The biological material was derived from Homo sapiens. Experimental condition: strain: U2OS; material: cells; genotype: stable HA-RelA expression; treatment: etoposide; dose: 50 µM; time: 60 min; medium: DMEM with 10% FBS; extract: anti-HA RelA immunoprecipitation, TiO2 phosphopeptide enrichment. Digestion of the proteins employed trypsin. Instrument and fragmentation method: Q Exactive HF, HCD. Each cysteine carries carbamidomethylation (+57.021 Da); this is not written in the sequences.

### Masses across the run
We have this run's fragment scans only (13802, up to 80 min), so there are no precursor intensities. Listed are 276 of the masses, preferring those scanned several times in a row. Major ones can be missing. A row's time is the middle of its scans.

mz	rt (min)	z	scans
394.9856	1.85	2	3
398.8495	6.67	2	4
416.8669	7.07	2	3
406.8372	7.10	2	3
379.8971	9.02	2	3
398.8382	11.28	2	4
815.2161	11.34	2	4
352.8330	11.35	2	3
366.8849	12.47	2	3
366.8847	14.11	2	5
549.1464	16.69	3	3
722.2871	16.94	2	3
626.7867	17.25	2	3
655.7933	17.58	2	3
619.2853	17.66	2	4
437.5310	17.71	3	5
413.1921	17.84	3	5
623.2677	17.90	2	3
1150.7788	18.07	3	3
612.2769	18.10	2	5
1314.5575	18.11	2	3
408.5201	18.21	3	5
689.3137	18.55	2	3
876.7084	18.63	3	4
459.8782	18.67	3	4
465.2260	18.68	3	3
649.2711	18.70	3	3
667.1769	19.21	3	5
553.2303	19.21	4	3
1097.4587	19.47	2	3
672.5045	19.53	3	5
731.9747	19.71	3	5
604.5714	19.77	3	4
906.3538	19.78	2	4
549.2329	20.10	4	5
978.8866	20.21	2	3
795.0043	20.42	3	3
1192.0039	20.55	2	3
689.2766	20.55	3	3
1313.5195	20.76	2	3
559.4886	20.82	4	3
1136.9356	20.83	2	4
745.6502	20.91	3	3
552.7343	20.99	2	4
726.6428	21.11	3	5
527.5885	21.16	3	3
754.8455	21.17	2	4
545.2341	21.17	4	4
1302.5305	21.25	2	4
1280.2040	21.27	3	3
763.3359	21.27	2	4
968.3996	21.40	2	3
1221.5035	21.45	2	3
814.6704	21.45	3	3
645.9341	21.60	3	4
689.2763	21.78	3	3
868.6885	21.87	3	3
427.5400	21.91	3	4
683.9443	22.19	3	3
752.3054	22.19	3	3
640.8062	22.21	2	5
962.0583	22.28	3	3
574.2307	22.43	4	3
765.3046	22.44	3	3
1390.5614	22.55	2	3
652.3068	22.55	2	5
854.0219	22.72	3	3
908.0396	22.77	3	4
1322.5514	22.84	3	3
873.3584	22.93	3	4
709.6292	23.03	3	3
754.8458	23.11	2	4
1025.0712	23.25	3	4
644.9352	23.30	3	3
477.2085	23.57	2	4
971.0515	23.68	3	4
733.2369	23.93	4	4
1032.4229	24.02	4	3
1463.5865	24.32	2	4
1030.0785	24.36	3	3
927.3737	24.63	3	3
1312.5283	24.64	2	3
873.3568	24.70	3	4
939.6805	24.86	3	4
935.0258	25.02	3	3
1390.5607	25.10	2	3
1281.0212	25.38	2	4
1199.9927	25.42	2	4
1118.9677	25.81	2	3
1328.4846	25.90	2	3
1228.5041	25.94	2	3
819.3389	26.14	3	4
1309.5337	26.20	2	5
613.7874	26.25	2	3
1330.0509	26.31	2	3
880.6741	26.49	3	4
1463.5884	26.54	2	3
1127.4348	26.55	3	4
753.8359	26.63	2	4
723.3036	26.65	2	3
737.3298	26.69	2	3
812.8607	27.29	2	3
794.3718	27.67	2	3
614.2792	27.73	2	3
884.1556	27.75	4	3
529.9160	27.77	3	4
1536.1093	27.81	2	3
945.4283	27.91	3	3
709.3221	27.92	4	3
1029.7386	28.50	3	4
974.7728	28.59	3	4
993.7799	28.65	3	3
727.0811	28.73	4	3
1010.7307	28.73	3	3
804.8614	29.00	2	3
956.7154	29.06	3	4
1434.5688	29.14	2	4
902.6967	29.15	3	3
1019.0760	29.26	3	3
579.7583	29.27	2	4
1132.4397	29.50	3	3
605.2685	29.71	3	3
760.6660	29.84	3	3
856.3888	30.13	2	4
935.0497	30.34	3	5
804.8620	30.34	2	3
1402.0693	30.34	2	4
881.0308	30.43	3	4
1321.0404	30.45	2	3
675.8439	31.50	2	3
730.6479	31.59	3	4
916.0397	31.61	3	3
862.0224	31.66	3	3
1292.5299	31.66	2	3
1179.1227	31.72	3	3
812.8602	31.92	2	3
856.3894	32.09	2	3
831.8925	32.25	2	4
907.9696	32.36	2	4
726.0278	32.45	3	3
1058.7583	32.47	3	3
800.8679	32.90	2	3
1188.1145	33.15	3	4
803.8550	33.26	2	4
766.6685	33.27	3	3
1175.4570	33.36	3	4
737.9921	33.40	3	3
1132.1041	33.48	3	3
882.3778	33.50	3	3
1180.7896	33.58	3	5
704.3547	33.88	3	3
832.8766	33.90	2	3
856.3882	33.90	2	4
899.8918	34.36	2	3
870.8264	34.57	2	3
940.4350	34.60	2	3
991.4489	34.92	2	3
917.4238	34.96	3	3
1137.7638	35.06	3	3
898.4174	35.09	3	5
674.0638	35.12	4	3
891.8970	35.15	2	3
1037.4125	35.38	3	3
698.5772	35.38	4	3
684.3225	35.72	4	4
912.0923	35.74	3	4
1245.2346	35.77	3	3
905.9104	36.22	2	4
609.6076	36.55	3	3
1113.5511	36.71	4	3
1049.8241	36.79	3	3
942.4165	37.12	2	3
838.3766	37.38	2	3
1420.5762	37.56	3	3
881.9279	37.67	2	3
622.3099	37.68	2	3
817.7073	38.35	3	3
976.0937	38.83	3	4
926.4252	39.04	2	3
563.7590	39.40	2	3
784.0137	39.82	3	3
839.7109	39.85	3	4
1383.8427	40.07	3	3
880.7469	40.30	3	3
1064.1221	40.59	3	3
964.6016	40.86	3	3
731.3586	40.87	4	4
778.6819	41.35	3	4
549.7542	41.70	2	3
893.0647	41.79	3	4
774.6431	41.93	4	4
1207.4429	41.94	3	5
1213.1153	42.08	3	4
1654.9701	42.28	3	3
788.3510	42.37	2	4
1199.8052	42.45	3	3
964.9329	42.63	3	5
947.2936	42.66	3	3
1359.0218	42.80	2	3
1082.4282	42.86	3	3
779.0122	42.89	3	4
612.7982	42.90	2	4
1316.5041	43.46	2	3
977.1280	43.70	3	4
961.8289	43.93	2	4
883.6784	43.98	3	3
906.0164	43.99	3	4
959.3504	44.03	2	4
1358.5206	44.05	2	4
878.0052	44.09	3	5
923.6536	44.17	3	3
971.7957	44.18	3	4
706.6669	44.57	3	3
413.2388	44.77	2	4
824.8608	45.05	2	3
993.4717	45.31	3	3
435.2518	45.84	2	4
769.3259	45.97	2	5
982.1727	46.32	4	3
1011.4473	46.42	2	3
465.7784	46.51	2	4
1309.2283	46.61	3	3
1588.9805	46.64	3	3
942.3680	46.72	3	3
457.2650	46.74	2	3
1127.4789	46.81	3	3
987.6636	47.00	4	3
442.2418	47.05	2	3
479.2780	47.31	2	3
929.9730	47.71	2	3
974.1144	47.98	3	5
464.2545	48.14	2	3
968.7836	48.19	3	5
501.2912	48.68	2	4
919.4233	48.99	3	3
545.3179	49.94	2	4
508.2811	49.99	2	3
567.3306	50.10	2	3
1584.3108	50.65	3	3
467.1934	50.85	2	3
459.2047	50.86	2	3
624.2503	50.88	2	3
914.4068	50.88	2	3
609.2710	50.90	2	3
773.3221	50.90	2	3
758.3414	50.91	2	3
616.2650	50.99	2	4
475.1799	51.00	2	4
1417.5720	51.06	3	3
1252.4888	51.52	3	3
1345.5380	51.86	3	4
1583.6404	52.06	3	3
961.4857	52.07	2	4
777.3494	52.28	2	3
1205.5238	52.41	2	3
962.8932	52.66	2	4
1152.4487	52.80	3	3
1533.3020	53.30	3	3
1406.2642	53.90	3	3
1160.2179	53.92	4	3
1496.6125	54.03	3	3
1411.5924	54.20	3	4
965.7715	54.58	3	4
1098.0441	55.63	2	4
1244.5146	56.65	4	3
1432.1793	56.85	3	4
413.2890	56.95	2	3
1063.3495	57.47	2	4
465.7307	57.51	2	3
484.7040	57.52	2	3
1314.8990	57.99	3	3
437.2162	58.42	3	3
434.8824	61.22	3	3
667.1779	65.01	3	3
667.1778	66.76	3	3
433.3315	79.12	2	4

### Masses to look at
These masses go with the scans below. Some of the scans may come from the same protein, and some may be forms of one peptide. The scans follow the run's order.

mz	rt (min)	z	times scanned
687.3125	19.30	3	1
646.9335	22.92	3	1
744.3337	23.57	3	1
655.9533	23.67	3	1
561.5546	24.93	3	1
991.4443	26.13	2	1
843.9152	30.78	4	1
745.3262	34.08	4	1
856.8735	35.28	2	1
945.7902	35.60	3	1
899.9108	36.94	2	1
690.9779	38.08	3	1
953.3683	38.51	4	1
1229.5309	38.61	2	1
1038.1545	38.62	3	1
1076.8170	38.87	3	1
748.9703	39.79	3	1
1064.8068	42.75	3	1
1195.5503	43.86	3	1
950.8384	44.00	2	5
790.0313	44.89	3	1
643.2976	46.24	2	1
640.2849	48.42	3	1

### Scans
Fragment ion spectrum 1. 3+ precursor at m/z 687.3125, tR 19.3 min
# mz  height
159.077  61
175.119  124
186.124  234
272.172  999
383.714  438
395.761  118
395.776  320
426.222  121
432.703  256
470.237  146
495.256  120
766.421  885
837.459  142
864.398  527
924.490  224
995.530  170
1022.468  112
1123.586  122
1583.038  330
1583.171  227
Proposed peptide: ASGKTS[Phospho]QVGAASAPAKES[Phospho]PR
Est. probability: 55%
Not ruled out: ASGKT[Phospho]SQVGAASAPAKES[Phospho]PR (confidence 30%); AS[Phospho]GKTSQVGAASAPAKES[Phospho]PR (confidence 5%)
Too few site-determining ions to place the modification firmly.
From: Treacle protein (TCOF1, Q13428)
Fragment assignments, taking the likeliest candidate: 159.077 = b2 | 175.119 = y1 | 186.124 = GK internal | 272.172 = y2 | 383.714 = y7-98^2+ | 432.703 = y7^2+ | 470.237 = y4-98 | 766.421 = y7-98 | 837.459 = y8-98 | 864.398 = y7 | 924.490 = y9-98 | 995.530 = y10-98 | 1022.468 = y9 | 1123.586 = y12-98

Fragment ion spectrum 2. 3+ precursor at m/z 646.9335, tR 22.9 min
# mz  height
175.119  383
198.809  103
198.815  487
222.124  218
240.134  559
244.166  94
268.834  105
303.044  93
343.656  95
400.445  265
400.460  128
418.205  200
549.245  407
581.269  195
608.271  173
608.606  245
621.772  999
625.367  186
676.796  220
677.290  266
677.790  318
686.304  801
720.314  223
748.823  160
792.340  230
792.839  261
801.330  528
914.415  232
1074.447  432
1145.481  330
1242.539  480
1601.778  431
Proposed peptide: EKSGS[Phospho]QPACLDHMQDR
Est. probability: 98%
From: Breast cancer anti-estrogen resistance protein 3 (BCAR3, O75815)
Fragment assignments: 175.119 = y1 | 240.134 = b2-18 | 343.656 = y5^2+ | 418.205 = y3 | 549.245 = y4 | 621.772 = y10^2+ | 676.796 = y11-18^2+ | 677.290 = y11-17^2+ | 677.790 = y11-17^2+ isotope | 686.304 = y5 | 720.314 = y12-98^2+ | 748.823 = y13-98^2+ | 792.340 = y14-98^2+ | 792.839 = y14-98^2+ isotope | 801.330 = y6 | 914.415 = y7 | 1074.447 = y8 | 1145.481 = y9 | 1242.539 = y10

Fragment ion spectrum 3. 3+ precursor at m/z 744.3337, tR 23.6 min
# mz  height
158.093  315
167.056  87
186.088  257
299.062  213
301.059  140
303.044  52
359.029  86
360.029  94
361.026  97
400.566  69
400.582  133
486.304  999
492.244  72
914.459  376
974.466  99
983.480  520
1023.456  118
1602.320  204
Proposed peptide: NASSSQASTSTKS[Phospho]PSEDPLTR
Est. probability: 55%
From: Melanoma-associated antigen B2 (MAGEB2, O15479), if the peptide is right
Fragment assignments: 158.093 = a2 | 186.088 = b2 | 486.304 = y4 | 492.244 = y9-98^2+ | 914.459 = y8 | 974.466 = y19-98^2+ | 983.480 = y9-98 | 1023.456 = y19^2+

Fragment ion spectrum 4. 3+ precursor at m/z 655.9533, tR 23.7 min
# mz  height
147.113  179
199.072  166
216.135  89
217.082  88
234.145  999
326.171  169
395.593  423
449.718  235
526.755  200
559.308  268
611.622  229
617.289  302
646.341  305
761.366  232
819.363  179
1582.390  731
Proposed peptide: ESLKDSSS[Phospho]PGHDSPLDSK
Est. probability: 60%
Not ruled out: ESLKDSS[Phospho]SPGHDSPLDSK (confidence 15%); ESLKDS[Phospho]SSPGHDSPLDSK (confidence 15%)
Too few site-determining ions to place the modification firmly.
From: Treslin (TICRR, Q7Z2Z1)
Fragment assignments, taking the likeliest candidate: 147.113 = y1 | 199.072 = b2-18 | 216.135 = y2-18 | 217.082 = b2 | 234.145 = y2 | 326.171 = PLD internal | 449.718 = y8^2+ | 526.755 = y10^2+ | 559.308 = y5 | 646.341 = y6 | 761.366 = y7

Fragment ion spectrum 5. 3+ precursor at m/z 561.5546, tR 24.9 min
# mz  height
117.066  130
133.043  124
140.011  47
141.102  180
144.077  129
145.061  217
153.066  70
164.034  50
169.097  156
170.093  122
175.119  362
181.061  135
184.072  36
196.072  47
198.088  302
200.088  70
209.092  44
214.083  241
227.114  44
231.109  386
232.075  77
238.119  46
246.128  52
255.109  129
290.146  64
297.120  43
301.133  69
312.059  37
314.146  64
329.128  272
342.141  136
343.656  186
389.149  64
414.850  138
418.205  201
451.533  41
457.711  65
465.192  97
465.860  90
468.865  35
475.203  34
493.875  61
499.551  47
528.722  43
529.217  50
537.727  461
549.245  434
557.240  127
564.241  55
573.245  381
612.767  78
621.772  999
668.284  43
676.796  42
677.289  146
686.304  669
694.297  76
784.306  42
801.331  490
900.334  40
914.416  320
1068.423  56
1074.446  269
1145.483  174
Proposed peptide: SGS[Phospho]QPACLDHMQDR at M+1
Est. probability: 90%
Not ruled out: S[Phospho]GSQPACLDHMQDR at M+1 (confidence 10%)
Too few site-determining ions to place the modification firmly.
From: Breast cancer anti-estrogen resistance protein 3 (BCAR3, O75815)
Fragment assignments, taking the likeliest candidate: 117.066 = a2 | 133.043 = imm C(cam) | 141.102 = PA-28 internal | 145.061 = b2 | 169.097 = PA internal | 175.119 = y1 | 214.083 = b3-98 | 232.075 = AC internal | 290.146 = y2 | 312.059 = b3 | 329.128 = PAC internal | 342.141 = b4-98 | 343.656 = y5^2+ | 389.149 = CLD internal | 418.205 = y3 | 457.711 = y7^2+ | 528.722 = y8-18^2+ | 529.217 = y8-17^2+ | 537.727 = y8^2+ | 549.245 = y4 | 557.240 = PACLD internal | 564.241 = y9-18^2+ | 573.245 = y9^2+ | 612.767 = y10-18^2+ | 621.772 = y10^2+ | 676.796 = y11-18^2+ | 677.289 = y11-17^2+ | 686.304 = y5 | 694.297 = PACLDH internal | 784.306 = y6-17 | 801.331 = y6 | 914.416 = y7 | 1074.446 = y8 | 1145.483 = y9

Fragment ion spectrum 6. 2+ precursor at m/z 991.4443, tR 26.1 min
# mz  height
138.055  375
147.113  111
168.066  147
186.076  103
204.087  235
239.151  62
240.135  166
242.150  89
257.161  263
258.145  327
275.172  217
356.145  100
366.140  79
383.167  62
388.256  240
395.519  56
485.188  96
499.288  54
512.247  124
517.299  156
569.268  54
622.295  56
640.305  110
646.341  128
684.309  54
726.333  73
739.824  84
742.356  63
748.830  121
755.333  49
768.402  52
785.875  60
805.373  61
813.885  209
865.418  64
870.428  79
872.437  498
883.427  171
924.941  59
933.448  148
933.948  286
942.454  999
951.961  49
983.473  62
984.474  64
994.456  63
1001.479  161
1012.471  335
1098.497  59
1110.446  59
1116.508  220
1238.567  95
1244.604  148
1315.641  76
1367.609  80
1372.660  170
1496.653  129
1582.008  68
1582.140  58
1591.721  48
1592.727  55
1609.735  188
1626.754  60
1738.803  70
Proposed peptide: GSLGS[Phospho]QGAKDEPEEELQK
Est. probability: 98%
From: Treacle protein (TCOF1, Q13428)
Fragment assignments: 147.113 = y1 | 240.135 = b3-18 | 242.150 = LQ internal | 257.161 = y2-18 | 258.145 = b3 | 275.172 = y2 | 356.145 = EPE internal | 388.256 = y3 | 485.188 = EPEE internal | 499.288 = y4-18 | 512.247 = b6-98 | 517.299 = y4 | 569.268 = b7-98 | 640.305 = b8-98 | 646.341 = y5 | 684.309 = b14-98^2+ | 726.333 = PEEELQ internal | 742.356 = y13-17^2+ | 748.830 = b15-98^2+ | 768.402 = b9-98 | 805.373 = b16-98^2+ | 813.885 = y15-98^2+ | 870.428 = y16-98^2+ | 872.437 = y7 | 883.427 = b10-98 | 942.454 = prec-98^2+ | 983.473 = y8-18 | 984.474 = y8-18 isotope | 1001.479 = y8 | 1012.471 = b11-98 | 1098.497 = y9-18 | 1110.446 = b11 | 1116.508 = y9 | 1238.567 = b13-98 | 1244.604 = y10 | 1315.641 = y11 | 1367.609 = b14-98 | 1372.660 = y12 | 1496.653 = b15-98 | 1609.735 = b16-98 | 1626.754 = y15-98

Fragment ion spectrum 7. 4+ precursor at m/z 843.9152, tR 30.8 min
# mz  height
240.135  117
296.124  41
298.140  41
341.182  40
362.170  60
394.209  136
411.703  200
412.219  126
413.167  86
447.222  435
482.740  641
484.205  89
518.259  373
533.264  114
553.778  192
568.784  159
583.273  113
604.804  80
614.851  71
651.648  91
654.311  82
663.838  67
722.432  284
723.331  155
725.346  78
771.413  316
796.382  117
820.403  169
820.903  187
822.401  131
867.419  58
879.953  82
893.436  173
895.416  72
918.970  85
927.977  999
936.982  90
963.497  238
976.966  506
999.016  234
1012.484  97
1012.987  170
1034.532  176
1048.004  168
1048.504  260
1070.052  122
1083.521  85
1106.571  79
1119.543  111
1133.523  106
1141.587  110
Proposed peptide: TAPAAPAEDAVAAAAAAPSEPSEPSRPS[Phospho]PQPKPR
Est. probability: 75%
Not ruled out: TAPAAPAEDAVAAAAAAPSEPSEPS[Phospho]RPSPQPKPR (confidence 15%)
Too few site-determining ions to place the modification firmly.
From: Pleckstrin homology-like domain family A member 2 (PHLDA2, Q53GA4)
Fragment assignments, taking the likeliest candidate: 240.135 = APA internal | 298.140 = PAE internal | 341.182 = b4 | 394.209 = b5-18 | 412.219 = b5 | 413.167 = PAED internal | 484.205 = PAEDA internal | 583.273 = PAEDAV internal | 614.851 = y11-98^2+ | 651.648 = y17^3+ | 663.838 = y11^2+ | 722.432 = y6 | 771.413 = y14-98^2+ | 820.403 = y14^2+ | 820.903 = y14^2+ isotope | 867.419 = a10 | 895.416 = b10 | 927.977 = y17-98^2+ | 963.497 = y18-98^2+ | 976.966 = y17^2+ | 999.016 = y19-98^2+ | 1012.484 = y18^2+ | 1012.987 = y18^2+ isotope | 1034.532 = y20-98^2+ | 1048.004 = y19^2+ | 1048.504 = y19^2+ isotope | 1070.052 = y21-98^2+ | 1083.521 = y20^2+

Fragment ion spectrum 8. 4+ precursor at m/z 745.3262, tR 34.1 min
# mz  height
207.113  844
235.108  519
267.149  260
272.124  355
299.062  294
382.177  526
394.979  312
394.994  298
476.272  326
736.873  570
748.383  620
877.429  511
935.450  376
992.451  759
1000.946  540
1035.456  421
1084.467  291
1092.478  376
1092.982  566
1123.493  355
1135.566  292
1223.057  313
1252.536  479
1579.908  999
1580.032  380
Proposed peptide: TTSFFLNS[Phospho]PEKEHQEMDEGSQSLEK
Est. probability: 90%
From: Protein ELYS (AHCTF1, Q8WYP5)
Fragment assignments: 207.113 = SF-28 internal | 235.108 = SF internal | 272.124 = b3-18 | 382.177 = SFF internal | 476.272 = y4 | 748.383 = y7 | 877.429 = y8 | 992.451 = y9 | 1000.946 = y17^2+ | 1035.456 = y18-98^2+ | 1092.478 = y19-98^2+ | 1092.982 = y19-98^2+ isotope | 1123.493 = y10 | 1252.536 = y11

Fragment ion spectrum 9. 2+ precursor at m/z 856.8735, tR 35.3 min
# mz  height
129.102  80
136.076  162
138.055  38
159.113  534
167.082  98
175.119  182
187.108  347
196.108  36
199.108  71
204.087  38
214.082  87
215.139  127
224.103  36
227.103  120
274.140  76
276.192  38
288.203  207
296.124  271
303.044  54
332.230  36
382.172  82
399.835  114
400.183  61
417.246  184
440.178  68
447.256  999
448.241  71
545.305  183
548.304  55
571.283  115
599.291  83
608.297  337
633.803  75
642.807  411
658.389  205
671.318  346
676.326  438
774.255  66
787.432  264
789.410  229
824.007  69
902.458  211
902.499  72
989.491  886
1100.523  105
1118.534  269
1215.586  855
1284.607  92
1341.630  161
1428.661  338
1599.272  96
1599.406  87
Proposed peptide: SVSGS[Phospho]PESDELQELR
Est. probability: 99%
From: Treslin (TICRR, Q7Z2Z1)
Fragment assignments: 159.113 = a2 | 175.119 = y1 | 187.108 = b2 | 199.108 = PE-28 internal | 227.103 = PE internal | 274.140 = b3 | 288.203 = y2 | 400.183 = b5-98 | 417.246 = y3 | 545.305 = y4 | 599.291 = y10-18^2+ | 608.297 = y10^2+ | 642.807 = y11-98^2+ | 658.389 = y5 | 671.318 = y12-98^2+ | 787.432 = y6 | 902.458 = y7 | 989.491 = y8 | 1100.523 = y9-18 | 1118.534 = y9 | 1215.586 = y10 | 1284.607 = y11-98 | 1341.630 = y12-98 | 1428.661 = y13-98

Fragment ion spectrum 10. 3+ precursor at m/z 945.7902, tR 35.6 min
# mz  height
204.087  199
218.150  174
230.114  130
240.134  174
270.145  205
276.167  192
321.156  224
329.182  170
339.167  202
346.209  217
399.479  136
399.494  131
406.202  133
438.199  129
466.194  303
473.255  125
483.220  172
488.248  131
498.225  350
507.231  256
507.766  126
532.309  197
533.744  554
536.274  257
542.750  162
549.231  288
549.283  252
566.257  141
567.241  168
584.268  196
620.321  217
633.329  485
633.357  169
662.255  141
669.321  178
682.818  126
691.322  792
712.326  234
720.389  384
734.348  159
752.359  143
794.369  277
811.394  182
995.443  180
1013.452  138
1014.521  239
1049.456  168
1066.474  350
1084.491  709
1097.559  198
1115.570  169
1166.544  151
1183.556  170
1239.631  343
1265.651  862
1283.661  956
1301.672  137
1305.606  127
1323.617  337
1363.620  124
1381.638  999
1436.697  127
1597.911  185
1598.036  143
Proposed peptide: QEGPATQVDSAVGTLPATS[Phospho]PQSTSVQAK
Est. probability: 98%
From: a variant or close relative of Treacle protein (TCOF1, Q13428)
Fragment assignments: 218.150 = y2 | 230.114 = a2 | 270.145 = PAT internal | 329.182 = y3-17 | 346.209 = y3 | 466.194 = b5-17 | 473.255 = y9^2+ | 483.220 = b5 | 507.766 = y10-98^2+ | 532.309 = y5 | 566.257 = b6-18 | 567.241 = b6-17 | 584.268 = b6 | 633.357 = y6 | 662.255 = PATS[Phospho]PQ internal | 691.322 = y13^2+ | 712.326 = b7 | 720.389 = y7 | 794.369 = b8-17 | 811.394 = b8 | 995.443 = b10-18 | 1013.452 = b10 | 1014.521 = y10-98 | 1066.474 = b11-18 | 1084.491 = b11 | 1115.570 = y11-98 | 1183.556 = b12 | 1283.661 = y13-98 | 1323.617 = b14-18 | 1363.620 = y13-18 | 1381.638 = y13 | 1436.697 = b15-18

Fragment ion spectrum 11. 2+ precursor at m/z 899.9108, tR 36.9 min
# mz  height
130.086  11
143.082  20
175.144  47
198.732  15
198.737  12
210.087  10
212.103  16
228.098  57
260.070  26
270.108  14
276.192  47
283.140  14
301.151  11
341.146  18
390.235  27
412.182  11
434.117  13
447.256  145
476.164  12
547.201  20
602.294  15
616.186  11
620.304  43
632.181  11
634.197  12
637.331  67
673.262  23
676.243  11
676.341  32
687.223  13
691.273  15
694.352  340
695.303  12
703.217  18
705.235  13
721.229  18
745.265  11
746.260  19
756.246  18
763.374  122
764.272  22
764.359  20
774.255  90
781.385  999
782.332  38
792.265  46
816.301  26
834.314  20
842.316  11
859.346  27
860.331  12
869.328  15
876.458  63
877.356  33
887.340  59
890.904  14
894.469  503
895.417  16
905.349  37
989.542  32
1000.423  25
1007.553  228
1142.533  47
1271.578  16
Proposed peptide: [Gln->pyro-Glu]-QGT[Phospho]EAQRALDEFRSK
Est. probability: 50%
Not ruled out: [Gln->pyro-Glu]-QGTEAQRALDEFRS[Phospho]K (confidence 5%)
Too few site-determining ions to place the modification firmly.
From: Filensin (BFSP1, Q12934), if the peptide is right
Fragment assignments, taking the likeliest candidate: 130.086 = y1-17 | 763.374 = y6-18 | 764.359 = y6-17 | 781.385 = y6 | 816.301 = b7-18 | 834.314 = b7 | 876.458 = y7-18 | 877.356 = a8 | 887.340 = b8-18 | 890.904 = prec-18^2+ | 894.469 = y7 | 905.349 = b8 | 1000.423 = b9-18

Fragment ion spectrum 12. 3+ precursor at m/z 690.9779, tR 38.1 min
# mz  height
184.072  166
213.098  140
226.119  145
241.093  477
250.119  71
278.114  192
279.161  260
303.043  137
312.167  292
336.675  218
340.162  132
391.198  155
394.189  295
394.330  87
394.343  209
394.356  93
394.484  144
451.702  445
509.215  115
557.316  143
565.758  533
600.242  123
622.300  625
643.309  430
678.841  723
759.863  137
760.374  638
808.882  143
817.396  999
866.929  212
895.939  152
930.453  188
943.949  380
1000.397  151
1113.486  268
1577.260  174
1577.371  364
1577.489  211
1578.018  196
Proposed peptide: NS[Phospho]GVNYLILDDDDRERP
Est. probability: 99%
From: Breast cancer anti-estrogen resistance protein 3 (BCAR3, O75815)
Fragment assignments: 184.072 = b2-98 | 241.093 = b3-98 | 250.119 = NY-28 internal | 278.114 = NY internal | 279.161 = y4^2+ | 336.675 = y5^2+ | 340.162 = b4-98 | 391.198 = NYL internal | 394.189 = y6^2+ | 451.702 = y7^2+ | 509.215 = y8^2+ | 557.316 = y4 | 565.758 = y9^2+ | 622.300 = y10^2+ | 678.841 = y11^2+ | 760.374 = y12^2+ | 808.882 = y13-17^2+ | 817.396 = y13^2+ | 866.929 = y14^2+ | 1000.397 = y8-17 | 1113.486 = y9-17

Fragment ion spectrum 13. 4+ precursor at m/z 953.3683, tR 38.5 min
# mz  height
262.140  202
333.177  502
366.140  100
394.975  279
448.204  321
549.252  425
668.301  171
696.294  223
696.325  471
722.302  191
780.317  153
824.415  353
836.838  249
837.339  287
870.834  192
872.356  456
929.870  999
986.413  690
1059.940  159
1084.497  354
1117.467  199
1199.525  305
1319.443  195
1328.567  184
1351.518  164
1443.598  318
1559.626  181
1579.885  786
Proposed peptide: SQLDDHPES[Phospho]DDEENFIDANDDEDMEKFTDADK at M+1
Est. probability: 90%
From: CCAAT/enhancer-binding protein zeta (CEBPZ, Q03701)
Fragment assignments: 262.140 = y2 | 333.177 = y3 | 448.204 = y4 | 549.252 = y5 | 668.301 = a6 | 696.294 = b6 | 696.325 = y6 | 722.302 = y12^2+ | 824.415 = y7 | 836.838 = y14^2+ | 837.339 = y14^2+ isotope | 870.834 = b15-98^2+ | 872.356 = y15^2+ | 929.870 = y16^2+ | 986.413 = y17^2+ | 1059.940 = y18^2+ | 1084.497 = y9 | 1199.525 = y10 | 1319.443 = b11 | 1328.567 = y11 | 1443.598 = y12

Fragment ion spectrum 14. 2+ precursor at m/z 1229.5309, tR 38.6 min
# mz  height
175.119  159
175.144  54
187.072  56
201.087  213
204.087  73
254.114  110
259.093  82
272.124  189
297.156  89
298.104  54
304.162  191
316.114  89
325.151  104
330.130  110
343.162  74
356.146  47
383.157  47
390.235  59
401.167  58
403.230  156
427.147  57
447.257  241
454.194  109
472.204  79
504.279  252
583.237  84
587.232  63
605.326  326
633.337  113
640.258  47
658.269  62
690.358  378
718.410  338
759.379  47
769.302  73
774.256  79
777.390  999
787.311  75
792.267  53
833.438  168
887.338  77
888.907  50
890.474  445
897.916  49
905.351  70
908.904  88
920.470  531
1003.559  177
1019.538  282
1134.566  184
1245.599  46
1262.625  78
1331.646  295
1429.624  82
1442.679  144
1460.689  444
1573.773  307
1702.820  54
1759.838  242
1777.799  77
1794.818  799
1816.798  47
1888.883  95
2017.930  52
Proposed peptide: EAAAEEGELES[Phospho]QDVSDLTTVER
Est. probability: 99%
From: Transcription initiation factor TFIID subunit 11 (TAF11, Q15544)
Fragment assignments: 175.119 = y1 | 187.072 = EG internal | 201.087 = b2 | 254.114 = b3-18 | 259.093 = EE internal | 272.124 = b3 | 298.104 = EEG-18 internal | 304.162 = y2 | 316.114 = EEG internal | 325.151 = b4-18 | 330.130 = AEE internal | 343.162 = b4 | 401.167 = AAEE internal | 403.230 = y3 | 454.194 = b5-18 | 472.204 = b5 | 504.279 = y4 | 583.237 = b6-18 | 605.326 = y5 | 640.258 = b7-18 | 658.269 = b7 | 718.410 = y6 | 769.302 = b8-18 | 787.311 = b8 | 833.438 = y7 | 920.470 = y8 | 1019.538 = y9 | 1134.566 = y10 | 1245.599 = y11-17 | 1262.625 = y11 | 1331.646 = y12-98 | 1429.624 = y12 | 1460.689 = y13-98 | 1573.773 = y14-98 | 1702.820 = y15-98 | 1759.838 = y16-98 | 1888.883 = y17-98 | 2017.930 = y18-98

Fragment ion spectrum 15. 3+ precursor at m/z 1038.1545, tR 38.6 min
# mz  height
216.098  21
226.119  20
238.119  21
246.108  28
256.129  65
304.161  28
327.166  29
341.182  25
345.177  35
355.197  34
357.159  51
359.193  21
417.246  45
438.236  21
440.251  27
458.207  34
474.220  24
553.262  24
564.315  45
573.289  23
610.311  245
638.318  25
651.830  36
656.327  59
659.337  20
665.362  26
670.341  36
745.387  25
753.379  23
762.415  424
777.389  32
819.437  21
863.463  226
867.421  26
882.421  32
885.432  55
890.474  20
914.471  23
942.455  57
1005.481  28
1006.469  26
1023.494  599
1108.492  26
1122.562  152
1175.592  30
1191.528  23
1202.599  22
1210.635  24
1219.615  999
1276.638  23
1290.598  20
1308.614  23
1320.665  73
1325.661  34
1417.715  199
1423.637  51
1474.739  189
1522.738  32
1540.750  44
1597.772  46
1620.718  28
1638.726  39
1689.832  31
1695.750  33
Proposed peptide: VSGTLDT[Phospho]PEKTVDSQGPTPVCTPTFLER
Est. probability: 99%
From: MKI67 FHA domain-interacting nucleolar phosphoprotein (NIFK, Q9BYG3)
Fragment assignments: 216.098 = SQ internal | 226.119 = b3-18 | 238.119 = GPT-18 internal | 246.108 = SGT internal | 256.129 = GPT internal | 304.161 = y2 | 327.166 = b4-18 | 341.182 = EKT-18 internal | 345.177 = b4 | 355.197 = PEK internal | 357.159 = PVC internal | 359.193 = EKT internal | 417.246 = y3 | 440.251 = b5-18 | 458.207 = TPVC internal | 564.315 = y4 | 573.289 = b6 | 610.311 = y10^2+ | 651.830 = y11-18^2+ | 656.327 = b7-98 | 665.362 = y5 | 670.341 = PEKTVD internal | 745.387 = y6-17 | 753.379 = b8-98 | 762.415 = y6 | 863.463 = y7 | 882.421 = b9-98 | 1006.469 = y8-17 | 1023.494 = y8 | 1108.492 = b10 | 1122.562 = y9 | 1191.528 = b11-18 | 1202.599 = y10-17 | 1210.635 = b12-98 | 1219.615 = y10 | 1290.598 = b12-18 | 1308.614 = b12 | 1320.665 = y11 | 1325.661 = b13-98 | 1417.715 = y12 | 1423.637 = b13 | 1474.739 = y13 | 1540.750 = b15-98 | 1597.772 = b16-98 | 1620.718 = b15-18 | 1638.726 = b15 | 1689.832 = y15 | 1695.750 = b16

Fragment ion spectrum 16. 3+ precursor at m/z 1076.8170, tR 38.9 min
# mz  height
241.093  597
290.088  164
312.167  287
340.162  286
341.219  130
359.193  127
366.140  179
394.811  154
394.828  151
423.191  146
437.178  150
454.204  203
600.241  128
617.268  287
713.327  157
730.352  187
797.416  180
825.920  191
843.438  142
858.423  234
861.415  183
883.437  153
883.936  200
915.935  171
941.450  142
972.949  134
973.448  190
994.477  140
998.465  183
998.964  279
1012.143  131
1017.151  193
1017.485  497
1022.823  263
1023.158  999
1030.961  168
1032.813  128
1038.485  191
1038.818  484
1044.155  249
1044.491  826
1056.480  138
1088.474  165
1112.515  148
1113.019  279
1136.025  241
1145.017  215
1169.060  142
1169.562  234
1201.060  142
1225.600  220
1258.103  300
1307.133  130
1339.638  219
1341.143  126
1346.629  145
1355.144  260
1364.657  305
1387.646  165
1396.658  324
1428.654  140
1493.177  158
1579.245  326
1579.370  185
Proposed peptide: NS[Phospho]GVNYLILDDDDRERPWEPAAAQM[Oxidation]EK
Est. probability: 90%
From: Breast cancer anti-estrogen resistance protein 3 (BCAR3, O75815)
Fragment assignments: 241.093 = b3-98 | 340.162 = b4-98 | 359.193 = y3-64 | 423.191 = y3 | 454.204 = b5-98 | 617.268 = b6-98 | 730.352 = b7-98 | 797.416 = y8-64 | 843.438 = b8-98 | 861.415 = y8 | 972.949 = y16^2+ | 973.448 = y9-17 | 1044.155 = prec-98^3+ | 1044.491 = prec-98^3+ isotope | 1136.025 = y19-17^2+ | 1169.060 = y20-64^2+ | 1169.562 = y20-64^2+ isotope | 1201.060 = y20^2+ | 1387.646 = y23-17^2+

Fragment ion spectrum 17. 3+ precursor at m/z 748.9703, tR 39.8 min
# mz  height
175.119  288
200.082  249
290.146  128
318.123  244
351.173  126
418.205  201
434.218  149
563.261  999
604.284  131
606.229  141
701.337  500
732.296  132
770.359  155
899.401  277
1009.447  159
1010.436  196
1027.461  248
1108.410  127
Proposed peptide: QNS[Phospho]PVTQDGIQES[Phospho]PWQDR
Est. probability: 90%
Not ruled out: QNSPVT[Phospho]QDGIQES[Phospho]PWQDR (confidence 5%)
Too few site-determining ions to place the modification firmly.
From: Breast cancer anti-estrogen resistance protein 3 (BCAR3, O75815)
Fragment assignments, taking the likeliest candidate: 175.119 = y1 | 290.146 = y2 | 351.173 = y5^2+ | 418.205 = y3 | 604.284 = y4 | 606.229 = b5 | 701.337 = y5 | 770.359 = y6-98 | 899.401 = y7-98 | 1027.461 = y8-98 | 1108.410 = y8-17

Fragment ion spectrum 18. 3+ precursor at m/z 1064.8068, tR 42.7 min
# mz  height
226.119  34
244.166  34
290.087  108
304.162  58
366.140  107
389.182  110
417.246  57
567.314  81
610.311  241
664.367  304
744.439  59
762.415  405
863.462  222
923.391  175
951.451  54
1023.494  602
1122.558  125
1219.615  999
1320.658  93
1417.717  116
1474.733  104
Proposed peptide: VS[Phospho]GTLDT[Phospho]PEKTVDSQGPTPVCTPTFLER
Est. probability: 20%
Not ruled out: VSGTLDT[Phospho]PEKTVDS[Phospho]QGPTPVCTPTFLER (confidence 20%); VS[Phospho]GTLDTPEKTVDS[Phospho]QGPTPVCTPTFLER (confidence 10%); VSGTLDT[Phospho]PEKT[Phospho]VDSQGPTPVCTPTFLER (confidence 10%)
Too few site-determining ions to place the modification firmly.
From: MKI67 FHA domain-interacting nucleolar phosphoprotein (NIFK, Q9BYG3), if the peptide is right
Fragment assignments, taking the likeliest candidate: 226.119 = b3-98 | 304.162 = y2 | 417.246 = y3 | 610.311 = y10^2+ | 762.415 = y6 | 863.462 = y7 | 1023.494 = y8 | 1122.558 = y9 | 1219.615 = y10 | 1320.658 = y11 | 1417.717 = y12 | 1474.733 = y13

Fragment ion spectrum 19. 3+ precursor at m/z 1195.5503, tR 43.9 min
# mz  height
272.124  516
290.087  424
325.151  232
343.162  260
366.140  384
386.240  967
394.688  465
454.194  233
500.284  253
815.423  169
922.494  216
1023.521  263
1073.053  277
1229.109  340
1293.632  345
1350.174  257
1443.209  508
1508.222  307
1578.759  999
Proposed peptide: EAAAEEGELES[Phospho]QDVSDLTTVEREDSSLLNPAAK at M+1
Est. probability: 90%
From: Transcription initiation factor TFIID subunit 11 (TAF11, Q15544)
Fragment assignments: 272.124 = b3 | 325.151 = b4-18 | 343.162 = b4 | 386.240 = y4 | 454.194 = b5-18 | 500.284 = y5 | 815.423 = y15^2+ | 922.494 = y17^2+ | 1023.521 = y19^2+ | 1073.053 = y20^2+ | 1229.109 = y23-98^2+ | 1293.632 = y24-98^2+ | 1350.174 = y25-98^2+ | 1443.209 = y27-98^2+

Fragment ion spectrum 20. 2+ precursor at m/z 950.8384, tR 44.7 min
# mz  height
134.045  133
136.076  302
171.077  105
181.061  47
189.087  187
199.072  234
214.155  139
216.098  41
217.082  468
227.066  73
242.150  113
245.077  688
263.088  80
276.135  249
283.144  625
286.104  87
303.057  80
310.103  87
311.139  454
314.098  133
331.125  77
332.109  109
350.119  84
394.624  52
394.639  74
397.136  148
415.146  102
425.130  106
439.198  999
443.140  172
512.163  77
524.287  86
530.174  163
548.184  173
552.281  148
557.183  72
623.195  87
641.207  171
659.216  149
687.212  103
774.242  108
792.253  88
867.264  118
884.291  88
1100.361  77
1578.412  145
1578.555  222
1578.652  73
Proposed peptide: YFQISQDEDES[Phospho]ESED
Est. probability: 90%
Not ruled out: YFQIS[Phospho]QDEDESESED (confidence 5%)
Too few site-determining ions to place the modification firmly.
From: Ribosomal protein eL22-like (RPL22L1, Q6P5R6)
Fragment assignments, taking the likeliest candidate: 134.045 = y1 | 136.076 = imm Y | 189.087 = ES-28 internal | 199.072 = ES-18 internal | 214.155 = QI-28 internal | 216.098 = SQ internal | 217.082 = ES internal | 242.150 = QI internal | 245.077 = y2-18 | 263.088 = y2 | 276.135 = FQ internal | 283.144 = a2 | 311.139 = b2 | 331.125 = SQD internal | 332.109 = y3-18 | 350.119 = y3 | 439.198 = b3 | 524.287 = a4 | 548.184 = y5-98 | 552.281 = b4 | 792.253 = y7-98

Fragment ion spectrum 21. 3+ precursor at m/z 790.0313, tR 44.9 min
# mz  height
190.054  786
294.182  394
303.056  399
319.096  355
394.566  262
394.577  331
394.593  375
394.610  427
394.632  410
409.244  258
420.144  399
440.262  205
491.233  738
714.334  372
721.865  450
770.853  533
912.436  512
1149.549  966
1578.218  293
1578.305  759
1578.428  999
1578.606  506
Proposed peptide: [Acetyl]-M[Oxidation]ETPTPLPPVPAS[Phospho]PTCNPAPR
Est. probability: 90%
From: Zinc finger and BTB domain-containing protein 9 (ZBTB9, Q96C00)
Fragment assignments: 190.054 = b1 | 294.182 = PPV internal | 319.096 = b2 | 409.244 = PTPL internal | 420.144 = b3 | 440.262 = y4 | 491.233 = y9-98^2+ | 714.334 = y6 | 721.865 = y14-98^2+ | 770.853 = y14^2+ | 912.436 = y8 | 1149.549 = y11-98

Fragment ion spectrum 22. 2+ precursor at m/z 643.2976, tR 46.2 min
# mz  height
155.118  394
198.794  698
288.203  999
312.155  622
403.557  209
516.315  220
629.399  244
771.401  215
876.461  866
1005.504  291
Proposed peptide: S[Phospho]LESCLLDLR
Est. probability: 99%
From: Protein FAM83H (FAM83H, Q6ZRV2)
Fragment assignments: 288.203 = y2 | 312.155 = b3-98 | 516.315 = y4 | 629.399 = y5 | 876.461 = y7 | 1005.504 = y8

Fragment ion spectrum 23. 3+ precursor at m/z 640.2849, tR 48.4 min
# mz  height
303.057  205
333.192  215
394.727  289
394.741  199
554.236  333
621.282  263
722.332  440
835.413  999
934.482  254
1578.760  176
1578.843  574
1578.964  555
Proposed peptide: DSLSS[Phospho]PGNFVLTCQWK
Est. probability: 60%
Not ruled out: DSLS[Phospho]SPGNFVLTCQWK (confidence 15%); DS[Phospho]LSSPGNFVLTCQWK (confidence 10%)
Too few site-determining ions to place the modification firmly.
From: Breast cancer anti-estrogen resistance protein 3 (BCAR3, O75815)
Fragment assignments, taking the likeliest candidate: 333.192 = y2 | 621.282 = y4 | 722.332 = y5 | 835.413 = y6 | 934.482 = y7

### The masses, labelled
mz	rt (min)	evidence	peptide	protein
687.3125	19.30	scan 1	ASGKTS[Phospho]QVGAASAPAKES[Phospho]PR (site uncertain)	TCOF1
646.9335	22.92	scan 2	EKSGS[Phospho]QPACLDHMQDR	BCAR3
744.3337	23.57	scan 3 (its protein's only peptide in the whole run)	NASSSQASTSTKS[Phospho]PSEDPLTR (uncertain)	MAGEB2, if the peptide is right (rests on one peptide)
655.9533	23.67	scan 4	ESLKDSSS[Phospho]PGHDSPLDSK (site uncertain)	TICRR
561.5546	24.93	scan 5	SGS[Phospho]QPACLDHMQDR at M+1 (site uncertain)	BCAR3
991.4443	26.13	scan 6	GSLGS[Phospho]QGAKDEPEEELQK	TCOF1
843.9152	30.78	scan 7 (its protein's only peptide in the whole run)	TAPAAPAEDAVAAAAAAPSEPSEPSRPS[Phospho]PQPKPR (site uncertain)	PHLDA2 (rests on one peptide)
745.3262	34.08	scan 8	TTSFFLNS[Phospho]PEKEHQEMDEGSQSLEK	AHCTF1
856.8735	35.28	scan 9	SVSGS[Phospho]PESDELQELR	TICRR
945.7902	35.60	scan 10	QEGPATQVDSAVGTLPATS[Phospho]PQSTSVQAK	a variant or close relative of TCOF1
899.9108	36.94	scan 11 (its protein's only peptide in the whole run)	[Gln->pyro-Glu]-QGT[Phospho]EAQRALDEFRSK (uncertain)	BFSP1, if the peptide is right (rests on one peptide)
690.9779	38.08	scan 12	NS[Phospho]GVNYLILDDDDRERP	BCAR3
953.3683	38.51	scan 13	SQLDDHPES[Phospho]DDEENFIDANDDEDMEKFTDADK at M+1	CEBPZ
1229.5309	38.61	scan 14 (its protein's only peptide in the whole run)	EAAAEEGELES[Phospho]QDVSDLTTVER	TAF11 (rests on one peptide)
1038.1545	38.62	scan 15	VSGTLDT[Phospho]PEKTVDSQGPTPVCTPTFLER	NIFK
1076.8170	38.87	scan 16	NS[Phospho]GVNYLILDDDDRERPWEPAAAQM[Oxidation]EK	BCAR3
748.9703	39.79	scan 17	QNS[Phospho]PVTQDGIQES[Phospho]PWQDR (site uncertain)	BCAR3
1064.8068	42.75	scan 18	VS[Phospho]GTLDT[Phospho]PEKTVDSQGPTPVCTPTFLER (only a guess)	NIFK, if the peptide is right
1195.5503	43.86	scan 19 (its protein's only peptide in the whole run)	EAAAEEGELES[Phospho]QDVSDLTTVEREDSSLLNPAAK at M+1	TAF11 (rests on one peptide)
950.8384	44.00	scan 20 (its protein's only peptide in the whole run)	YFQISQDEDES[Phospho]ESED (site uncertain)	RPL22L1 (rests on one peptide)
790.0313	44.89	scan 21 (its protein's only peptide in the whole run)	[Acetyl]-M[Oxidation]ETPTPLPPVPAS[Phospho]PTCNPAPR	ZBTB9 (rests on one peptide)
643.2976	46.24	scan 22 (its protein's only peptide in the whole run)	S[Phospho]LESCLLDLR	FAM83H (rests on one peptide)
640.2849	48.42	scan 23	DSLSS[Phospho]PGNFVLTCQWK (site uncertain)	BCAR3

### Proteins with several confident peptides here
- Scans 1, 6 and 10: 3 peptides of Treacle protein (TCOF1, Q13428) or of its close relatives.
- Scans 2, 5, 12, 16, 17 and 23: 6 peptides of Breast cancer anti-estrogen resistance protein 3 (BCAR3, O75815). These scans cover residues 81-98, 178-193, 313-328 and 470-496 of its 825 residues.
- Scans 4 and 9: 2 peptides of Treslin (TICRR, Q7Z2Z1). These scans cover residues 834-848 and 1155-1172 of its 1910 residues.
- Scans 14 and 19: 2 peptides of Transcription initiation factor TFIID subunit 11 (TAF11, Q15544). These scans cover residues 50-82 of its 211 residues.